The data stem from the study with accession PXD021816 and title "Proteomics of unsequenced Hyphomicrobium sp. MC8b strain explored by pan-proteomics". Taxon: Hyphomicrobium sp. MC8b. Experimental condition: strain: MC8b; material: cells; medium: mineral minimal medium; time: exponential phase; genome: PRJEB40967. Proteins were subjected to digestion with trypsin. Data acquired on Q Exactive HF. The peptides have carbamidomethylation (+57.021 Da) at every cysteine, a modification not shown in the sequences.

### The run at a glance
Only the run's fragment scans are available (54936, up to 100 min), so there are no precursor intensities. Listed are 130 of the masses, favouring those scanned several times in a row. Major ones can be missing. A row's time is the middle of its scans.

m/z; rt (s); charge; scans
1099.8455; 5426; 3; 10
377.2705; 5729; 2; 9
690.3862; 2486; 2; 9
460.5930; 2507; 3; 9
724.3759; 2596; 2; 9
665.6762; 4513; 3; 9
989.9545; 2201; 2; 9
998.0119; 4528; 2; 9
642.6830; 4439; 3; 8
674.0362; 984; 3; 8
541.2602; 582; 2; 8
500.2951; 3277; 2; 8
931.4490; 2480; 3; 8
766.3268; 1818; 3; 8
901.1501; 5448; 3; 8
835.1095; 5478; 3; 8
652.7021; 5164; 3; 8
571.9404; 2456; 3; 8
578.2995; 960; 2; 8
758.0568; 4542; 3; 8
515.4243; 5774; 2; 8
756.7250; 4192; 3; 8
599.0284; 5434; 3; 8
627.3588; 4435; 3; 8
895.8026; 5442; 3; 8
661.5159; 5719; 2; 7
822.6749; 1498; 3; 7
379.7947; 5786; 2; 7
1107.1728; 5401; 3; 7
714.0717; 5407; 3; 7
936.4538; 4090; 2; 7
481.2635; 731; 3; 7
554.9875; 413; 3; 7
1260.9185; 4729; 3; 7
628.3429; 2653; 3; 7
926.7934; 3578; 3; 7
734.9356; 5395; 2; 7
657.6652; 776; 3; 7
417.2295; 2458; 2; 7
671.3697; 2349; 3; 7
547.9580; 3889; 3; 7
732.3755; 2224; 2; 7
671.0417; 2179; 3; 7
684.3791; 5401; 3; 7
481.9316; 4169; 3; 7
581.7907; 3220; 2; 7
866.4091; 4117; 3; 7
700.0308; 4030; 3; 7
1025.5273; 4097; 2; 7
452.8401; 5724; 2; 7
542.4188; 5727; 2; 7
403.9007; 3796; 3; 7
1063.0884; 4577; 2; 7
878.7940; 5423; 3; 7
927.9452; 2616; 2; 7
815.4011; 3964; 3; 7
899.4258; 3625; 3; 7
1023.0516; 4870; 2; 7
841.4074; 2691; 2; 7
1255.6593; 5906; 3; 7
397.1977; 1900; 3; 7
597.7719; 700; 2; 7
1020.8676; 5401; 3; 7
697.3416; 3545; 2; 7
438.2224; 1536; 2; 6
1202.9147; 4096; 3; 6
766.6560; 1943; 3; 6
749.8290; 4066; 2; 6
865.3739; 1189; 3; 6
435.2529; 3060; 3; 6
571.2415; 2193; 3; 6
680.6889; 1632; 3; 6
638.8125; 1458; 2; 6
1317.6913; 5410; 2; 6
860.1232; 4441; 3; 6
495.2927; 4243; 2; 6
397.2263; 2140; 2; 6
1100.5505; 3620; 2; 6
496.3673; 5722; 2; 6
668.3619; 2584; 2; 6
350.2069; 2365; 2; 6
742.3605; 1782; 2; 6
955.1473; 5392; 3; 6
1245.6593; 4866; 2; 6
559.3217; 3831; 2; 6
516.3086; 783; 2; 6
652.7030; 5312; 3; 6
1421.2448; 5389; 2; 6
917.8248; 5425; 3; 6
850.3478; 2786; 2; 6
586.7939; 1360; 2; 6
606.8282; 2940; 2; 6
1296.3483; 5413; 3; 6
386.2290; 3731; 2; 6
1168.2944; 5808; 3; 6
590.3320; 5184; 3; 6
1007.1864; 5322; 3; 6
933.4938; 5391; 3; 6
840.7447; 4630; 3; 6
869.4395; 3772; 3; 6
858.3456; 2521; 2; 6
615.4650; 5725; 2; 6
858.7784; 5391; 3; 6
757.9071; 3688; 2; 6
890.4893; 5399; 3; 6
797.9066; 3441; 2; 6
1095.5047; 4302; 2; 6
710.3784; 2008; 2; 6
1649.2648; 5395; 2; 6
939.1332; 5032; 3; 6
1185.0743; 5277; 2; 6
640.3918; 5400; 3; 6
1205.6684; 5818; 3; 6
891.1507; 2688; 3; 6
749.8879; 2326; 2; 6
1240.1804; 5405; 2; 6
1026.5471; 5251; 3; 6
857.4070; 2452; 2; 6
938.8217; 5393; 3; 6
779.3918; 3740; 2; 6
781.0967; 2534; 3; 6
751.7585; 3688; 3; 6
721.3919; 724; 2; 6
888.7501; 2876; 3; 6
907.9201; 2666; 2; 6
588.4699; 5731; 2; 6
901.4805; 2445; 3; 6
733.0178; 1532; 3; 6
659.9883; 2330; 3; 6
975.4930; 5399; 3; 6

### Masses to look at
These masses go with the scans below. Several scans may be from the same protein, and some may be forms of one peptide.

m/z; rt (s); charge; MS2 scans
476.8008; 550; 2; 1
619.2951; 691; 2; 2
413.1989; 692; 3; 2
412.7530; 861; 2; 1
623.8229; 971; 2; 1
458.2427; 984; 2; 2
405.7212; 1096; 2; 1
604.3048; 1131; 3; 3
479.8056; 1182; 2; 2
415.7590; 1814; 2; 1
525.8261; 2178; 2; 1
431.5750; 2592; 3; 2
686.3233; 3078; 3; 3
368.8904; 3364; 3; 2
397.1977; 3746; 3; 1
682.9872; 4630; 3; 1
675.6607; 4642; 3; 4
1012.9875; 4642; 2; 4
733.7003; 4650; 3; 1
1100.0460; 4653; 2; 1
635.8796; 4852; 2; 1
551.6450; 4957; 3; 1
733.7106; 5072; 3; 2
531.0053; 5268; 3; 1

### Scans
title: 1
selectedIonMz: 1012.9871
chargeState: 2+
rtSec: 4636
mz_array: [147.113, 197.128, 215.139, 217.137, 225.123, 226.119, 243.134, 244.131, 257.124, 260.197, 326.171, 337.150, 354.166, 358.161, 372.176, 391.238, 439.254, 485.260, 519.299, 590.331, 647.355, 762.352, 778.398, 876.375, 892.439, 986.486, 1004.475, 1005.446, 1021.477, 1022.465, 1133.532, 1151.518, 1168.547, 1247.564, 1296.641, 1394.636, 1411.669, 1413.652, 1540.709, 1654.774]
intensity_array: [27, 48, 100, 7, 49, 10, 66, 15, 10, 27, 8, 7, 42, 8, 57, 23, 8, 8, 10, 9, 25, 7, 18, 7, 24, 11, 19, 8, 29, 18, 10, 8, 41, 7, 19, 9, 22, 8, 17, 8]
Ion assignments: 147.113 y1 +K | 260.197 y2 +L | 391.238 y3 +M | 519.299 y4 +Q | 590.331 y5 +A | 647.355 y6 +G | 778.398 y7 +M | 892.439 y8 +N | 1021.477 y9 +E | 1168.547 y10 +F | 1296.641 y11 +K | 1411.669 y12 +D | 1540.709 y13 +E | 243.134 b2 +EI | 372.176 b3 +E | 485.260 b4 +L | 1133.532 b9 | 1247.564 b10 +N | 1151.518 y10-NH3 | 1394.636 y12-NH3 | 762.352 y13-NH3++ | 225.123 b2-H2O | 354.166 b3-H2O | 986.486 b8-H2O | 215.139 a2 | 257.124 int GAQ | 358.161 int LED
Leading candidate: EIELEDKFENMGAQMLK
Confidence: 0.99

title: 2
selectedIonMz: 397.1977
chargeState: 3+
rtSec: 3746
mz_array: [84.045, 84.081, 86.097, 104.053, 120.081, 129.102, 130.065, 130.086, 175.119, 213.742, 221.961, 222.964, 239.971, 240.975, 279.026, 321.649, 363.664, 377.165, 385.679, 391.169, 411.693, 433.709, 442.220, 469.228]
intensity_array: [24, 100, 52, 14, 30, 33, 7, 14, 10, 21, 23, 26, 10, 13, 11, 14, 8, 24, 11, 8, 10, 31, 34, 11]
Ion assignments: nothing assigned
Leading candidate: unidentified

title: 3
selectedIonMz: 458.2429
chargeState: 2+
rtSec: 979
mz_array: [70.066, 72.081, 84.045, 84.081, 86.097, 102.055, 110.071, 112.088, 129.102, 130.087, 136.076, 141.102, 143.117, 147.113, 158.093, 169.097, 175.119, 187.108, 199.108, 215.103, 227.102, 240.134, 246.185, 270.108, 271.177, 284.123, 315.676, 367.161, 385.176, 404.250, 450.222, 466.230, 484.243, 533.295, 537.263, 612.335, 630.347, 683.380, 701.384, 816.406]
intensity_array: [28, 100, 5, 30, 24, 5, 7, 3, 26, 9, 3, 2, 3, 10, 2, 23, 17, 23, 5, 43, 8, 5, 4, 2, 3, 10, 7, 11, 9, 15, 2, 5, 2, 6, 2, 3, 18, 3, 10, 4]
Ion assignments: 147.113 y1 +K | 246.185 y2 +V | 404.250 y4 +GT | 533.295 y5 +E | 630.347 y6 +P | 315.676 y6++ | 701.384 y7 +A | 816.406 y8 +D | 215.103 b2 +VD | 129.102 y1-H2O | 130.087 y1-NH3 | 612.335 y6-H2O | 683.380 y7-H2O | 187.108 a2 | 141.102 int AP-CO | 169.097 int AP | 199.108 int PE-CO | 227.102 int PE | 284.123 int DAP | 385.176 int PEGT | 484.243 int PEGTV | 70.066 P immonium | 72.081 V immonium | 84.045 E-H2O immonium | 84.081 K-NH3 immonium | 102.055 E immonium
Leading candidate: VDAPEGTVK
Confidence: 0.99
Source protein: Invasion protein IalB, involved in pathogenesis (SAMN04488557_2886, A0A1I7NQD5, Hyphomicrobium facile)

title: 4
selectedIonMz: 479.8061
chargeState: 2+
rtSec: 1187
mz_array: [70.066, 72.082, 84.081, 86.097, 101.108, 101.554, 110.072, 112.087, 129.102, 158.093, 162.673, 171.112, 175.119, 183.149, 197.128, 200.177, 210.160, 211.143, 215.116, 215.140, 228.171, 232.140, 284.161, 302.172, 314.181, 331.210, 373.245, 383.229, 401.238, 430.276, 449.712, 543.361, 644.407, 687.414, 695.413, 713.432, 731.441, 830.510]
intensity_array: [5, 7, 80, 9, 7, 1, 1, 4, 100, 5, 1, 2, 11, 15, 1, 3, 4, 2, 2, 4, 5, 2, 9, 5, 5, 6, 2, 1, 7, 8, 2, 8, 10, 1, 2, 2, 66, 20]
Ion assignments: 175.119 y1 +R | 232.140 y2 +G | 331.210 y3 +V | 430.276 y4 +V | 543.361 y5 +L | 644.407 y6 +T | 731.441 y7 +S | 830.510 y8 +V | 228.171 b2 +KV | 158.093 y1-NH3 | 215.116 y2-NH3 | 314.181 y3-NH3 | 713.432 y7-H2O | 210.160 b2-H2O | 211.143 b2-NH3 | 101.108 a1 | 200.177 a2 | 197.128 int TL-H2O | 215.140 int TL | 284.161 int STL-H2O | 302.172 int STL | 401.238 int VSTL | 72.082 V immonium | 84.081 K-NH3 immonium | 86.097 L/I immonium | 112.087 R-NH3 immonium
Leading candidate: KVSTLVVGR
Confidence: 0.99
Source protein: Sporulation related domain-containing protein (SAMN04488557_1824, A0A1I7NEH0, Hyphomicrobium facile)

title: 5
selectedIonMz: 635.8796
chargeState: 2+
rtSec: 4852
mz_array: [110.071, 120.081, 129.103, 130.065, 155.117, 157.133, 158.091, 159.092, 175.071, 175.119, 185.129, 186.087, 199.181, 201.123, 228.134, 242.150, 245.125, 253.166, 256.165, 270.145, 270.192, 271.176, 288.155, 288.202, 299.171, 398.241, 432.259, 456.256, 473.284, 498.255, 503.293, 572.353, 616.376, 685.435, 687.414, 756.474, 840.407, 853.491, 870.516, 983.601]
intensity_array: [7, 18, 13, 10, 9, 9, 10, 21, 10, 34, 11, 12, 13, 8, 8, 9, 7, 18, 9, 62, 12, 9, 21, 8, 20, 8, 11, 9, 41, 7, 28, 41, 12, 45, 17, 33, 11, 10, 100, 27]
Ion assignments: 175.119 y1 +R | 288.202 y2 +L | 473.284 y4 +GQ | 572.353 y5 +V | 685.435 y6 +L | 756.474 y7 +A | 870.516 y8 +N | 983.601 y9 +I | 175.071 b2 +SS | 288.155 b3 +L | 158.091 y1-NH3 | 270.192 y2-H2O | 271.176 y2-NH3 | 456.256 y4-NH3 | 853.491 y8-NH3 | 270.145 b3-H2O | 498.255 b5-NH3 | 157.133 int AL-CO | 185.129 int AL | 186.087 int NA | 201.123 int SL | 228.134 int IN | 242.150 int QL | 299.171 int INA | 398.241 int NALV
Leading candidate: SSLINALVGQLR
Confidence: 0.99
Source protein: Probable GTP-binding protein EngB (engB, A0A1I7NU75, Hyphomicrobium facile)

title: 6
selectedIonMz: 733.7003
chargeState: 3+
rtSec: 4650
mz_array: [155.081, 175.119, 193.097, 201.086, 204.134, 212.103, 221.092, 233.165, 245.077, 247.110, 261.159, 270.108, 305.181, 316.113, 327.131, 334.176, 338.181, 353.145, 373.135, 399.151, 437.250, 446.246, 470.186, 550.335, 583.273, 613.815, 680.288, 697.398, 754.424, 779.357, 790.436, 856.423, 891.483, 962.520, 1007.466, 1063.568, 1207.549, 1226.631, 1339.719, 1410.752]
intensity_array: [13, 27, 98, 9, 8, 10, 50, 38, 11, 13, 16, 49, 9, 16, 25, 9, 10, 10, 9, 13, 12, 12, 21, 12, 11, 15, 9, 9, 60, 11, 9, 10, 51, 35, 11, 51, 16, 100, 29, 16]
Ion assignments: 175.119 y1 +R | 338.181 y2 +Y | 437.250 y3 +V | 550.335 y4 +L | 697.398 y5 +F | 754.424 y6 +G | 891.483 y7 +H | 446.246 y7++ | 962.520 y8 +A | 1063.568 y9 +T | 1226.631 y10 +Y | 613.815 y10++ | 1339.719 y11 +I | 1410.752 y12 +A | 856.423 y15++ +GDE | 221.092 b2 +GY | 334.176 b3 +L | 193.097 a2 | 155.081 int GP | 201.086 int EA | 212.103 int GPG | 233.165 int FL-CO | 245.077 int DE | 261.159 int FL | 270.108 int PGD | 316.113 int DEA | 327.131 int GPGD | 373.135 int GDEA | 399.151 int PGDE | 470.186 int PGDEA | 583.273 int PGDEAI
Leading candidate: GYLGPGDEAIYTAHGFLVYR
Confidence: 0.99
Source protein: Histidinol-phosphate aminotransferase (hisC, A0A1I7NQ58, Hyphomicrobium facile)

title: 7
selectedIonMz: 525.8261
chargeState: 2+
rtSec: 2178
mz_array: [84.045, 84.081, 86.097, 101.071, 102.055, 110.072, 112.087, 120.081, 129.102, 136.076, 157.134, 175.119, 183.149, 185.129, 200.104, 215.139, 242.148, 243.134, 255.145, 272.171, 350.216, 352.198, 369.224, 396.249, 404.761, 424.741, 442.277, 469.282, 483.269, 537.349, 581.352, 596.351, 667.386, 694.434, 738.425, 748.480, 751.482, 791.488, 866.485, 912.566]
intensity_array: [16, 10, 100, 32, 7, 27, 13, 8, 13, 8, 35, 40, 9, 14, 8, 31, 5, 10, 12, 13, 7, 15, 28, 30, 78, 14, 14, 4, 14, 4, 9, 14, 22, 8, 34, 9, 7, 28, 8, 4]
Ion assignments: nothing assigned
Leading candidate: no peptide assigned

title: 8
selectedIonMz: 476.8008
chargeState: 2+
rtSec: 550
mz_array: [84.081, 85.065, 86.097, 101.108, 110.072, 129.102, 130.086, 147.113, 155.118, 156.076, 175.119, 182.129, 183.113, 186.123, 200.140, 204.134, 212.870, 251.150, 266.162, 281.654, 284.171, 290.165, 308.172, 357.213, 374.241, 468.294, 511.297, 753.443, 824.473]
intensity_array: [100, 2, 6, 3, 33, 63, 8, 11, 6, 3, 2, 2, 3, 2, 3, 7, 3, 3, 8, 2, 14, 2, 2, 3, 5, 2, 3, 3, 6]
Ion assignments: 147.113 y1 +K | 284.171 y2 +H | 468.294 y4 +AI | 200.140 b2 +KA | 129.102 y1-H2O | 130.086 y1-NH3 | 266.162 y2-H2O | 182.129 b2-H2O | 183.113 b2-NH3 | 101.108 a1 | 357.213 int ATAL | 84.081 K-NH3 immonium | 86.097 L/I immonium | 110.072 H immonium
Leading candidate: KATALAIHK
Confidence: 0.98
Source protein: Formaldehyde-activating enzyme (HYPDE_33638, N0BE50, Hyphomicrobium denitrificans)

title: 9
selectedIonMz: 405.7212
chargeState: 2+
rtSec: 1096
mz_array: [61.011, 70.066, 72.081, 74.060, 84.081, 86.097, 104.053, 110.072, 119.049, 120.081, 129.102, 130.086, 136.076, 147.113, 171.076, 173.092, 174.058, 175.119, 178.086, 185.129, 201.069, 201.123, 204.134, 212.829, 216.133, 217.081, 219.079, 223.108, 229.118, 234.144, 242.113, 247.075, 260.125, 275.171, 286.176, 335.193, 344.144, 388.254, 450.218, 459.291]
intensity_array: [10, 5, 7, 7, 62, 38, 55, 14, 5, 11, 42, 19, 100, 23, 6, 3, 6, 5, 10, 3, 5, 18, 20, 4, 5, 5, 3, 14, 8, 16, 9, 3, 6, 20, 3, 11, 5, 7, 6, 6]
Ion assignments: 147.113 y1 +K | 204.134 y2 +G | 275.171 y3 +A | 388.254 y4 +L | 459.291 y5 +A | 129.102 y1-H2O | 130.086 y1-NH3 | 223.108 a2 | 173.092 int TA | 185.129 int AL | 242.113 int STA-H2O | 260.125 int STA | 286.176 int TAL | 74.060 T immonium | 84.081 K-NH3 immonium | 86.097 L/I immonium | 136.076 Y immonium
Leading candidate: YSTALAGK
Confidence: 0.99
Source protein: a variant or close relative of Sporulation related domain-containing protein (SAMN04488557_1824, A0A1I7NEH0, Hyphomicrobium facile)

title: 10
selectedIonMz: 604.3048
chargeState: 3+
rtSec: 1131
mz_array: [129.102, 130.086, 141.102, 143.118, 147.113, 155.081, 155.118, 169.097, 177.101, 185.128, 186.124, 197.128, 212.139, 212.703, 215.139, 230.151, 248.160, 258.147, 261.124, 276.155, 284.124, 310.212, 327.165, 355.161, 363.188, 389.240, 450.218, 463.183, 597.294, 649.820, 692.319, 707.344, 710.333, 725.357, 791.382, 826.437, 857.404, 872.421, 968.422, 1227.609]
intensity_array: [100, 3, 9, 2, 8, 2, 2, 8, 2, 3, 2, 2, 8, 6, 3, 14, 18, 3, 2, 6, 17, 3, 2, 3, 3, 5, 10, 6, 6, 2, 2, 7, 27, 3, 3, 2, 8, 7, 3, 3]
Ion assignments: 147.113 y1 +K | 248.160 y2 +T | 363.188 y3 +D | 450.218 y4 +S | 710.333 y6 +PY | 857.404 y7 +F | 1227.609 y11 | 649.820 y12++ +A | 707.344 y13++ +D | 791.382 y15++ +PA | 230.151 b2 +TK | 826.437 b9 | 129.102 y1-H2O | 130.086 y1-NH3 | 692.319 y6-H2O | 968.422 y8-NH3 | 212.139 b2-H2O | 284.124 int PAD | 355.161 int PADA | 463.183 int PYSD
Leading candidate: TKPADAGGKQFPYSDTK
Confidence: 0.99
Source protein: Sporulation related domain-containing protein (SAMN04488557_1824, A0A1I7NEH0, Hyphomicrobium facile)

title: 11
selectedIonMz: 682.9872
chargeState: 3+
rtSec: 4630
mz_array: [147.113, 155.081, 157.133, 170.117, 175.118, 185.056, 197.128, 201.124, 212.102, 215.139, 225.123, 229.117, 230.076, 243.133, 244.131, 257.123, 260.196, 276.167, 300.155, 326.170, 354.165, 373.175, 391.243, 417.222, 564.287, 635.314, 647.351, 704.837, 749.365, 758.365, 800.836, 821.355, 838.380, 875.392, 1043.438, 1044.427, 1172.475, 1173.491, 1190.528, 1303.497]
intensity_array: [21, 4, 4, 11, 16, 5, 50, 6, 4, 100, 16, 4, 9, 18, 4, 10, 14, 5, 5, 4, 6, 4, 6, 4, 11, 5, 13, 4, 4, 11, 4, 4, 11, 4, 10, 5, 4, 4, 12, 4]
Ion assignments: 147.113 y1 +K | 260.196 y2 +L | 391.243 y3 +M | 647.351 y6 +GAQ | 1190.528 y10 | 838.380 y14++ | 243.133 b2 +EI | 1173.491 y10-NH3 | 225.123 b2-H2O | 354.165 b3-H2O | 215.139 a2 | 257.123 int GAQ
Leading candidate: EIELEDKFENMGAQMLK + a sodium ion in place of a proton (+21.982 Da) (site open)
Confidence: 0.40
Next best: other, 0.60

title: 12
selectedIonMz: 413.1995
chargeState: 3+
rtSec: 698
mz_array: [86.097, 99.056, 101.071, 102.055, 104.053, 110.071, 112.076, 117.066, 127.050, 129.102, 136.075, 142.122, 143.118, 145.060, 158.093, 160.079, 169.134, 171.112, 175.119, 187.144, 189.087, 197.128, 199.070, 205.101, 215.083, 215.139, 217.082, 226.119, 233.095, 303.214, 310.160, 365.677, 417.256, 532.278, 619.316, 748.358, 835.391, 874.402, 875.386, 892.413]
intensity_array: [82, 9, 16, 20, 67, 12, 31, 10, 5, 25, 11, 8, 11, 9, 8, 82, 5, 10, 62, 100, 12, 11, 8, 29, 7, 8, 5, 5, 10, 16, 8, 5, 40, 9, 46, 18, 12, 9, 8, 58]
Ion assignments: 175.119 y1 +R | 303.214 y2 +K | 417.256 y3 +N | 532.278 y4 +D | 619.316 y5 +S | 310.160 y5++ | 748.358 y6 +E | 835.391 y7 +S | 892.413 y8 +G | 233.095 b2 +MT | 158.093 y1-NH3 | 365.677 y6-H2O++ | 874.402 y8-H2O | 875.386 y8-NH3 | 215.083 b2-H2O | 205.101 a2 | 117.066 int GS-CO | 127.050 int GS-H2O | 143.118 int IG-CO | 145.060 int GS | 171.112 int IG | 187.144 int TI-CO | 189.087 int SE-CO | 197.128 int TI-H2O | 199.070 int SE-H2O | 215.139 int TI | 217.082 int SE | 86.097 L/I immonium | 102.055 E immonium | 104.053 M immonium
Leading candidate: MTIGSESDNKR
Confidence: 0.99
Source protein: Histidinol-phosphate aminotransferase (hisC, A0A1I7NQ58, Hyphomicrobium facile)

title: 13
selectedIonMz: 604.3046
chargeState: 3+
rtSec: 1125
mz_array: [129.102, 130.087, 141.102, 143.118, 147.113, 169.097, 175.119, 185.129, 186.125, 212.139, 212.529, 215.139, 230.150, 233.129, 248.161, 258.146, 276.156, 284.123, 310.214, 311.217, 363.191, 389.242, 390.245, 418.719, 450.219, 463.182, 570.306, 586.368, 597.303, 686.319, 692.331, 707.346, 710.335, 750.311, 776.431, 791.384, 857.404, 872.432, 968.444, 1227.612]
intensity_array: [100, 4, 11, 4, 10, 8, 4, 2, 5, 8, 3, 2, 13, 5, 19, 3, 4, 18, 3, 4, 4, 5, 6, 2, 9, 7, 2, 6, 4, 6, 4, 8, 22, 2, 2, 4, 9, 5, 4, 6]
The same precursor as scan 10 and at about the same time. The peaks in common include scan 10's y1, y2, y3, y4, y6, y7, y11 and y15++.
Ion assignments: 147.113 y1 +K | 248.161 y2 +T | 363.191 y3 +D | 450.219 y4 +S | 710.335 y6 +PY | 857.404 y7 +F | 1227.612 y11 | 791.384 y15++ | 230.150 b2 +TK | 129.102 y1-H2O | 130.087 y1-NH3 | 692.331 y6-H2O | 968.444 y8-NH3 | 212.139 b2-H2O | 284.123 int PAD | 463.182 int PYSD
Leading candidate: TKPADAGGKQFPYSDTK
Confidence: 0.99
Source protein: Sporulation related domain-containing protein (SAMN04488557_1824, A0A1I7NEH0, Hyphomicrobium facile)

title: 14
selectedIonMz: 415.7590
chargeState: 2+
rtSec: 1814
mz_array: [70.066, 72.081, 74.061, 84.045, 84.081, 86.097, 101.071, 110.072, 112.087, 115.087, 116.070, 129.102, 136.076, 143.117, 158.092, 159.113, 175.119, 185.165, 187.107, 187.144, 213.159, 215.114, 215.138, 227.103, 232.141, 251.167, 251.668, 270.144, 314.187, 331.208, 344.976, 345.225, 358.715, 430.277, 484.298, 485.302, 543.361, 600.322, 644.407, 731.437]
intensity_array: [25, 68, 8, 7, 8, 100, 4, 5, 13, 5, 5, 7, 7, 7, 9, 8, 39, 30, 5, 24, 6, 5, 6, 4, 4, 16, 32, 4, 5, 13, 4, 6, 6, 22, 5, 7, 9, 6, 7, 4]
Compared with scan 4, the neutral mass is about 128.09 Da lighter. Shared peaks include that scan's y1, y2, y3, y4, y5, y6 and y7.
Ion assignments: 175.119 y1 +R | 232.141 y2 +G | 331.208 y3 +V | 430.277 y4 +V | 543.361 y5 +L | 644.407 y6 +T | 731.437 y7 +S | 187.107 b2 +VS | 158.092 y1-NH3 | 215.114 y2-NH3 | 270.144 b3-H2O | 159.113 a2 | 185.165 int LV-CO | 187.144 int TL-CO | 213.159 int LV | 215.138 int TL | 72.081 V immonium | 74.061 T immonium | 86.097 L/I immonium | 112.087 R-NH3 immonium
Leading candidate: VSTLVVGR
Confidence: 0.99
Source protein: Sporulation related domain-containing protein (SAMN04488557_1824, A0A1I7NEH0, Hyphomicrobium facile)

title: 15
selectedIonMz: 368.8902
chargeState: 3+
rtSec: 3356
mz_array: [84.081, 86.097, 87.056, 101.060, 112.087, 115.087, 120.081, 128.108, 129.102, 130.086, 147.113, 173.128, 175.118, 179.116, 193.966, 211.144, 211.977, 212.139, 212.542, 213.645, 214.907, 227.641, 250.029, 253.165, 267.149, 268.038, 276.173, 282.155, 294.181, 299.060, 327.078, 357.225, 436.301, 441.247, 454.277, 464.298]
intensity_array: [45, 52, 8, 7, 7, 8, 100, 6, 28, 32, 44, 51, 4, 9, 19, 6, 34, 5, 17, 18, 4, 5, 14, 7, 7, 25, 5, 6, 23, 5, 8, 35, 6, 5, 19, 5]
Ion assignments: 147.113 y1 +K | 294.181 y2 +F | 441.247 y3 +F | 357.225 b3 +SIR | 179.116 b3++ | 454.277 b4 +P | 227.641 b4++ | 276.173 b5++ +P | 129.102 y1-H2O | 130.086 y1-NH3 | 173.128 a2 | 211.144 int PL | 464.298 int IRPP | 84.081 K-NH3 immonium | 86.097 L/I immonium | 112.087 R-NH3 immonium | 120.081 F immonium
Leading candidate: SIRPPLFFK
Confidence: 0.99
Source protein: DNA-directed DNA polymerase (SAMN04488557_3235, A0A1I7NSC9, Hyphomicrobium facile)

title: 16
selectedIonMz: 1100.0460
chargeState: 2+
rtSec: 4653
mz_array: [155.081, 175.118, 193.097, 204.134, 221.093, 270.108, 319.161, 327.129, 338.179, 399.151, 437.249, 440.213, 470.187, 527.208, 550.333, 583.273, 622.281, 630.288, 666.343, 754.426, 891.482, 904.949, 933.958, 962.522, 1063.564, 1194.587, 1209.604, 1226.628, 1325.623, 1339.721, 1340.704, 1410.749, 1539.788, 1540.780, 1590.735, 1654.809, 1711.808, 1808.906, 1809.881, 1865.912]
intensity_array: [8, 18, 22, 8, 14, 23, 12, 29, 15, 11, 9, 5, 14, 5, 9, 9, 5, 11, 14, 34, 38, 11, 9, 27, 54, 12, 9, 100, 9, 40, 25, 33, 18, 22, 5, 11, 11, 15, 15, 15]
The same neutral mass as scan 6, in a different charge state and at about the same time. The peaks in common include that scan's y4, y6, y7, y8, y9, y10, y11 and y12.
Ion assignments: 175.118 y1 +R | 338.179 y2 +Y | 437.249 y3 +V | 550.333 y4 +L | 754.426 y6 +GF | 891.482 y7 +H | 962.522 y8 +A | 1063.564 y9 +T | 1226.628 y10 +Y | 1339.721 y11 +I | 1410.749 y12 +A | 1539.788 y13 +E | 1654.809 y14 +D | 1808.906 y16 +PG | 904.949 y16++ | 1865.912 y17 +G | 221.093 b2 +GY | 1209.604 y10-NH3 | 193.097 a2 | 155.081 int GP | 270.108 int PGD | 327.129 int GPGD | 399.151 int PGDE | 470.187 int PGDEA | 583.273 int PGDEAI | 1540.780 y13 iso1
Leading candidate: GYLGPGDEAIYTAHGFLVYR
Confidence: 0.99
Source protein: Histidinol-phosphate aminotransferase (hisC, A0A1I7NQ58, Hyphomicrobium facile)

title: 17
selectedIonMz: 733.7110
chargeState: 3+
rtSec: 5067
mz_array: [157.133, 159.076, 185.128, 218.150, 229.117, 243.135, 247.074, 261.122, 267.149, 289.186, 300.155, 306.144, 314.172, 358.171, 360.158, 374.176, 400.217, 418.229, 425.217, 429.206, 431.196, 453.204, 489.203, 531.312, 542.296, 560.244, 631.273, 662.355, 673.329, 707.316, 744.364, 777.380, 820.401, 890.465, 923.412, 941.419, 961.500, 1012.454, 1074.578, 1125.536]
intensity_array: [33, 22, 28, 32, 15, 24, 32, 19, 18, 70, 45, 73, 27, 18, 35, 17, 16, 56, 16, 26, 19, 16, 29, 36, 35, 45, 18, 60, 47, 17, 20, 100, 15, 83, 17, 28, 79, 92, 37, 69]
Ion assignments: 218.150 y2 +AK | 289.186 y3 +A | 418.229 y4 +E | 531.312 y5 +I | 662.355 y6 +M | 777.380 y7 +D | 890.465 y8 +L | 961.500 y9 +A | 1074.578 y10 +L | 159.076 b2 +TG | 306.144 b3 +F | 941.419 b9 | 1012.454 b10 +A | 1125.536 b11 +I | 400.217 y4-H2O | 923.412 b9-H2O | 157.133 int AI-CO | 185.128 int AI | 229.117 int LD | 243.135 int IE | 247.074 int DM | 300.155 int DAI | 314.172 int IEA | 358.171 int GGKD | 360.158 int LDM | 374.176 int MIE | 431.196 int ALDM | 489.203 int DMIE
Leading candidate: TGFFMGGKDAILALDMIEAAK
Confidence: 0.99

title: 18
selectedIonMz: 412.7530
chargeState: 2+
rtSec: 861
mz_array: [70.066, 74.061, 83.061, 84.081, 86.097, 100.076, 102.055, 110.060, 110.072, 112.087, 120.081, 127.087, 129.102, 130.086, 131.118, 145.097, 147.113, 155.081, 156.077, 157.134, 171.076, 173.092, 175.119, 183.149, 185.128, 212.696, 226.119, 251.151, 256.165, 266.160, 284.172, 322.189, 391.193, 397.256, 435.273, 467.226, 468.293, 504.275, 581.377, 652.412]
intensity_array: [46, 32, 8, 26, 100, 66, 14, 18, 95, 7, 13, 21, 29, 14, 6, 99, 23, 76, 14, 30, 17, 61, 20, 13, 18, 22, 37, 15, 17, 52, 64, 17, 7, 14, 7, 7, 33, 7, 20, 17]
Against scan 8, this peptide measures about 128.10 Da lighter. The peaks in common include that scan's y1, y2 and y4.
Ion assignments: 147.113 y1 +K | 284.172 y2 +H | 397.256 y3 +I | 468.293 y4 +A | 581.377 y5 +L | 652.412 y6 +A | 173.092 b2 +AT | 129.102 y1-H2O | 130.086 y1-NH3 | 266.160 y2-H2O | 155.081 b2-H2O | 226.119 b3-H2O | 145.097 a2 | 157.134 int AL-CO | 185.128 int AL | 251.151 int IH | 256.165 int ALA | 322.189 int AIH | 435.273 int LAIH | 74.061 T immonium | 84.081 K-NH3 immonium | 86.097 L/I immonium | 110.072 H immonium
Leading candidate: ATALAIHK
Confidence: 0.99
Source protein: Formaldehyde-activating enzyme (HYPDE_33638, N0BE50, Hyphomicrobium denitrificans)

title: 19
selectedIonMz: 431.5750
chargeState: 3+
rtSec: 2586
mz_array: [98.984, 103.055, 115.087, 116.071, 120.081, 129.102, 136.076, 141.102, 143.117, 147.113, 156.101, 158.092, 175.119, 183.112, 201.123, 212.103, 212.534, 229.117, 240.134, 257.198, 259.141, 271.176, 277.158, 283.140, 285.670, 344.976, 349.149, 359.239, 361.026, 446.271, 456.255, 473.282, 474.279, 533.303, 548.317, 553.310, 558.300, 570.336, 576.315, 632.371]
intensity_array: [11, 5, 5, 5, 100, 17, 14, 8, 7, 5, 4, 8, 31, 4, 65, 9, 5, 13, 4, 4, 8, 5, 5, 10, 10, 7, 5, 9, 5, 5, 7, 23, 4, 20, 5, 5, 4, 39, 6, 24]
Ion assignments: 175.119 y1 +R | 359.239 y3 +AL | 473.282 y4 +N | 570.336 y5 +P | 285.670 y5++ | 576.315 b6 | 158.092 y1-NH3 | 271.176 y2-NH3 | 456.255 y4-NH3 | 553.310 y5-NH3 | 277.158 y5-NH3++ | 558.300 b6-H2O | 257.198 a3 | 548.317 a6 | 212.103 int PN | 283.140 int PNA | 349.149 int GAYG | 120.081 F immonium | 136.076 Y immonium
Leading candidate: KVGAYGFPNALR
Confidence: 0.90
Source protein: Histidinol-phosphate aminotransferase (hisC, A0A1I7NQ58, Hyphomicrobium facile)

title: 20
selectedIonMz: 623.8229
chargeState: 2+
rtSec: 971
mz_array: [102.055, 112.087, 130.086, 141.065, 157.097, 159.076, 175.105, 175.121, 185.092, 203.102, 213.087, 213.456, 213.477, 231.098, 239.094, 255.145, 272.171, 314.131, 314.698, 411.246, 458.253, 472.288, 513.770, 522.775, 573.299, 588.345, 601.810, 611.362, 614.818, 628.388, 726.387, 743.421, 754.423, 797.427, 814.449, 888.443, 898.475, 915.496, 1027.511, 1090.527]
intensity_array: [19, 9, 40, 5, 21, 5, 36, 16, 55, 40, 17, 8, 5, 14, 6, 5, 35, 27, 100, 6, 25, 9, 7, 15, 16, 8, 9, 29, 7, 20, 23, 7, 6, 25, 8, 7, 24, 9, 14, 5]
Ion assignments: nothing assigned
Leading candidate: not identified

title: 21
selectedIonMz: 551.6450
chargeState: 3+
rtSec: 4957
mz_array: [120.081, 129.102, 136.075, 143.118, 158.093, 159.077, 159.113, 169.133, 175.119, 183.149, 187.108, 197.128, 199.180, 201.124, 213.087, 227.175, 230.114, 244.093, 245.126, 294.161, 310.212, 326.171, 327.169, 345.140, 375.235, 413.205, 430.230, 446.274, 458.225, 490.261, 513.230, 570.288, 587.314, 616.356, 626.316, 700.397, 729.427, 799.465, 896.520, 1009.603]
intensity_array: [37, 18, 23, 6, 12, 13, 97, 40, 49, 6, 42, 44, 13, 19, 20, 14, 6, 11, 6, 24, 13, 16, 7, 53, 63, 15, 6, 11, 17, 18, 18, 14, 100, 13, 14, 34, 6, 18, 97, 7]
Ion assignments: nothing assigned
Leading candidate: unassigned

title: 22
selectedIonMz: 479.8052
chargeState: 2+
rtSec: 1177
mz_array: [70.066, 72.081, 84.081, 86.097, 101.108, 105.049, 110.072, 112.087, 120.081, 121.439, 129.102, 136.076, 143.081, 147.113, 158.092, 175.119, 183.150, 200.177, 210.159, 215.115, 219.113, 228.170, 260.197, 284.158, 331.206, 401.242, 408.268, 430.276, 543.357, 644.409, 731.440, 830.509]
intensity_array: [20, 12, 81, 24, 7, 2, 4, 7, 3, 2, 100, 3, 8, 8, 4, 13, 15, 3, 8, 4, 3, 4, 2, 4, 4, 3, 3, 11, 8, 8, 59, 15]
The same precursor as scan 4 and at about the same time. The peaks in common include that scan's b2, y1, y3, y4, y5, y6, y7 and y8.
Ion assignments: 175.119 y1 +R | 331.206 y3 +VG | 430.276 y4 +V | 543.357 y5 +L | 644.409 y6 +T | 731.440 y7 +S | 830.509 y8 +V | 228.170 b2 +KV | 158.092 y1-NH3 | 215.115 y2-NH3 | 210.159 b2-H2O | 101.108 a1 | 200.177 a2 | 401.242 int VSTL | 72.081 V immonium | 84.081 K-NH3 immonium | 86.097 L/I immonium | 112.087 R-NH3 immonium
Leading candidate: KVSTLVVGR
Confidence: 0.99
Source protein: Sporulation related domain-containing protein (SAMN04488557_1824, A0A1I7NEH0, Hyphomicrobium facile)

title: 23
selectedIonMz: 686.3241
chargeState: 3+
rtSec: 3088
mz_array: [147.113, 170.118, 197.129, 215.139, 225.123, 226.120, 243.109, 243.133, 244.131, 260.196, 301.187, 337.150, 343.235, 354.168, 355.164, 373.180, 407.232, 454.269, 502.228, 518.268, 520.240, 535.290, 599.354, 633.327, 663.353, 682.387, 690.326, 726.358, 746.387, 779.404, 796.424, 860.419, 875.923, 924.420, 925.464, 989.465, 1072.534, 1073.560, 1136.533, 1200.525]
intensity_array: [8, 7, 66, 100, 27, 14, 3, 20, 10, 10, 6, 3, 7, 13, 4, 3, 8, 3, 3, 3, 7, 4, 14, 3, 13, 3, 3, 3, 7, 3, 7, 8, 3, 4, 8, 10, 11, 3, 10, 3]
Relative to scan 1, this peptide measures about 31.99 Da heavier. Shared peaks include scan 1's b2, y1 and y2. Moved by the same mass: scan 1's y8 to 924.420, y10 to 1200.525.
Ion assignments: 147.113 y1 +K | 260.196 y2 +L | 407.232 y3 +M(+15.99) | 535.290 y4 +Q | 663.353 y6 +GA | 924.420 y8 +NM(+15.99) | 1200.525 y10 +FE | 243.133 b2 +EI | 343.235 y3-CH4SO | 518.268 y4-NH3 | 599.354 y6-CH4SO | 746.387 y7-CH4SO | 989.465 y9-CH4SO | 1136.533 y10-CH4SO | 225.123 b2-H2O | 354.168 b3-H2O | 215.139 a2 | 244.131 int DK | 520.240 int EDKF
Leading candidate: EIELEDKFENM(+15.99)GAQM(+15.99)LK
Confidence: 0.99

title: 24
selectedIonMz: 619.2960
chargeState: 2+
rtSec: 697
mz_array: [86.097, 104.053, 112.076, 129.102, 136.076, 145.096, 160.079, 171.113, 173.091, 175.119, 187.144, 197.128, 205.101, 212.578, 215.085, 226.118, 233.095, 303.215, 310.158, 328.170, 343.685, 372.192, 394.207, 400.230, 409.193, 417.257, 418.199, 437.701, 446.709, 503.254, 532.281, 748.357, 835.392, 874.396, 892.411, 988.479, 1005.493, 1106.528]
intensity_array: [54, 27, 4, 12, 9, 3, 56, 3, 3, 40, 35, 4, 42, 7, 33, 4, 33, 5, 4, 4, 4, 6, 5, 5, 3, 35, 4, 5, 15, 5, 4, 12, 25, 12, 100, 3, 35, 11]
Same neutral mass as scan 12, in a different charge state and at about the same time. Shared peaks include that scan's y1, y2, y3, y4, y5++, y6, y7 and y8.
Ion assignments: 175.119 y1 +R | 303.215 y2 +K | 417.257 y3 +N | 532.281 y4 +D | 310.158 y5++ +S | 748.357 y6 +E | 835.392 y7 +S | 418.199 y7++ | 892.411 y8 +G | 446.709 y8++ | 1005.493 y9 +I | 503.254 y9++ | 233.095 b2 +MT | 400.230 y3-NH3 | 409.193 y7-H2O++ | 874.396 y8-H2O | 437.701 y8-H2O++ | 988.479 y9-NH3 | 215.085 b2-H2O | 328.170 b3-H2O | 205.101 a2 | 171.113 int IG | 86.097 L/I immonium | 104.053 M immonium
Leading candidate: MTIGSESDNKR
Confidence: 0.99
Source protein: Histidinol-phosphate aminotransferase (hisC, A0A1I7NQ58, Hyphomicrobium facile)

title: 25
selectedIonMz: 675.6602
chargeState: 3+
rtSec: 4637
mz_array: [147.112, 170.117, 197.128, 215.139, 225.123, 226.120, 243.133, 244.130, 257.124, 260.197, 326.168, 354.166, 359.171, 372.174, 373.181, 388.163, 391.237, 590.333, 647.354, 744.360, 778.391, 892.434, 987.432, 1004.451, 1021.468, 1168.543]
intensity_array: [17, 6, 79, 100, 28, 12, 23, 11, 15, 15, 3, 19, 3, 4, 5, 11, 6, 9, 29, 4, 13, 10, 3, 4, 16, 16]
Same neutral mass as scan 1, in a different charge state and at about the same time. Recurring here: scan 1's y2, y3, y5, y6, y7, y8, y9 and y10.
Ion assignments: 147.112 y1 +K | 260.197 y2 +L | 391.237 y3 +M | 590.333 y5 +AQ | 647.354 y6 +G | 778.391 y7 +M | 892.434 y8 +N | 1021.468 y9 +E | 1168.543 y10 +F | 243.133 b2 +EI | 372.174 b3 +E | 1004.451 y9-NH3 | 225.123 b2-H2O | 354.166 b3-H2O | 215.139 a2 | 244.130 int DK | 257.124 int GAQ | 388.163 int MGAQ
Leading candidate: EIELEDKFENMGAQMLK
Confidence: 0.99

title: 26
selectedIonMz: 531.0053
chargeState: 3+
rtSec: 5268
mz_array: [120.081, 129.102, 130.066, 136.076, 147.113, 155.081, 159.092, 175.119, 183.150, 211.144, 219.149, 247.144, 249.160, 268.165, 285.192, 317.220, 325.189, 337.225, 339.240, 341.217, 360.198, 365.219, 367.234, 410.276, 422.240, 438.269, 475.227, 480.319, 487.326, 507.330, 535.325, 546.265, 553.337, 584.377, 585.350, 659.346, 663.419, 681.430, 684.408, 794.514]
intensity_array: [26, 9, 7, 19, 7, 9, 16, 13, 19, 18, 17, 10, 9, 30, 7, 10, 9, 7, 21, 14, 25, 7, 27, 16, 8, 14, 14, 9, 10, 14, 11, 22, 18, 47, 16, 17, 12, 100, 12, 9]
Ion assignments: 147.113 y1 +K | 317.220 y3 +GL | 487.326 y5 +GL | 584.377 y6 +P | 681.430 y7 +P | 341.217 y7++ | 794.514 y8 +L | 247.144 b2 +VF | 684.408 b7 | 129.102 y1-H2O | 219.149 a2 | 155.081 int PG | 183.150 int PL-CO | 211.144 int PL | 268.165 int PLG | 325.189 int PGLG | 365.219 int LPPG | 367.234 int PLGV | 422.240 int PPGLG | 438.269 int PGLGL | 480.319 int PLGVL | 535.325 int PPGLGL | 120.081 F immonium
Leading candidate: VFAPLGVLLPPGLGLK
Confidence: 0.50
Next best: VFAPLGVLLPPGIGLK, 0.50
Source protein: Invasion protein IalB, involved in pathogenesis (SAMN04488557_2886, A0A1I7NQD5, Hyphomicrobium facile)

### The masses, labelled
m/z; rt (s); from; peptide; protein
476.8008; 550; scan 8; KATALAIHK; Formaldehyde-activating enzyme (N0BE50)
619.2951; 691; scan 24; MTIGSESDNKR; hisC
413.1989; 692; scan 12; MTIGSESDNKR; hisC
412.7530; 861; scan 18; ATALAIHK; Formaldehyde-activating enzyme (N0BE50)
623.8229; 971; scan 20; unknown; -
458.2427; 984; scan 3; VDAPEGTVK; Invasion protein IalB, involved in pathogenesis (A0A1I7NQD5)
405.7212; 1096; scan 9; YSTALAGK; a variant or close relative of Sporulation related domain-containing protein (A0A1I7NEH0)
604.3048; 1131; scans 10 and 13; TKPADAGGKQFPYSDTK; Sporulation related domain-containing protein (A0A1I7NEH0)
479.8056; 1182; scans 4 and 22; KVSTLVVGR; Sporulation related domain-containing protein (A0A1I7NEH0)
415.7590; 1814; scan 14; VSTLVVGR; Sporulation related domain-containing protein (A0A1I7NEH0)
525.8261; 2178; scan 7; unknown; -
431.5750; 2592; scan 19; KVGAYGFPNALR; hisC
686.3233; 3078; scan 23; EIELEDKFENM(+15.99)GAQM(+15.99)LK; -
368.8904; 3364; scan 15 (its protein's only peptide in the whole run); SIRPPLFFK; DNA-directed DNA polymerase (A0A1I7NSC9) (rests on one peptide)
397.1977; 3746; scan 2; unknown; -
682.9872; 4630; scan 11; EIELEDKFENMGAQMLK with a sodium ion in place of a proton (+21.982 Da) (unlocalised) (only a guess); -
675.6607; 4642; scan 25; EIELEDKFENMGAQMLK; -
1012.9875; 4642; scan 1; EIELEDKFENMGAQMLK; -
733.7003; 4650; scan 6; GYLGPGDEAIYTAHGFLVYR; hisC
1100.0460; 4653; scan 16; GYLGPGDEAIYTAHGFLVYR; hisC
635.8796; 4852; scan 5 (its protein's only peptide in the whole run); SSLINALVGQLR; engB (rests on one peptide)
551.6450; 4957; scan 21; unknown; -
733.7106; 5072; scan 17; TGFFMGGKDAILALDMIEAAK; -
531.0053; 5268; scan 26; VFAPLGVLLPPGLGLK (I or L uncertain); Invasion protein IalB, involved in pathogenesis (A0A1I7NQD5)

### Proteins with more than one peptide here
- Scans 3 and 26: 2 peptides of Invasion protein IalB, involved in pathogenesis (SAMN04488557_2886, A0A1I7NQD5, Hyphomicrobium facile). These scans cover residues 52-60 and 114-129 of its 197 residues.
- Scans 4, 9, 10, 13, 14 and 22: 4 peptides of Sporulation related domain-containing protein (SAMN04488557_1824, A0A1I7NEH0, Hyphomicrobium facile) or of its close relatives.
- Scans 6, 12, 16, 19 and 24: 3 peptides of Histidinol-phosphate aminotransferase (hisC, A0A1I7NQ58, Hyphomicrobium facile). These scans cover residues 100-119 and 332-354 of its 367 residues.
- Scans 8 and 18: 2 peptides of Formaldehyde-activating enzyme (HYPDE_33638, N0BE50, Hyphomicrobium denitrificans). These scans cover residues 146-154 of its 185 residues.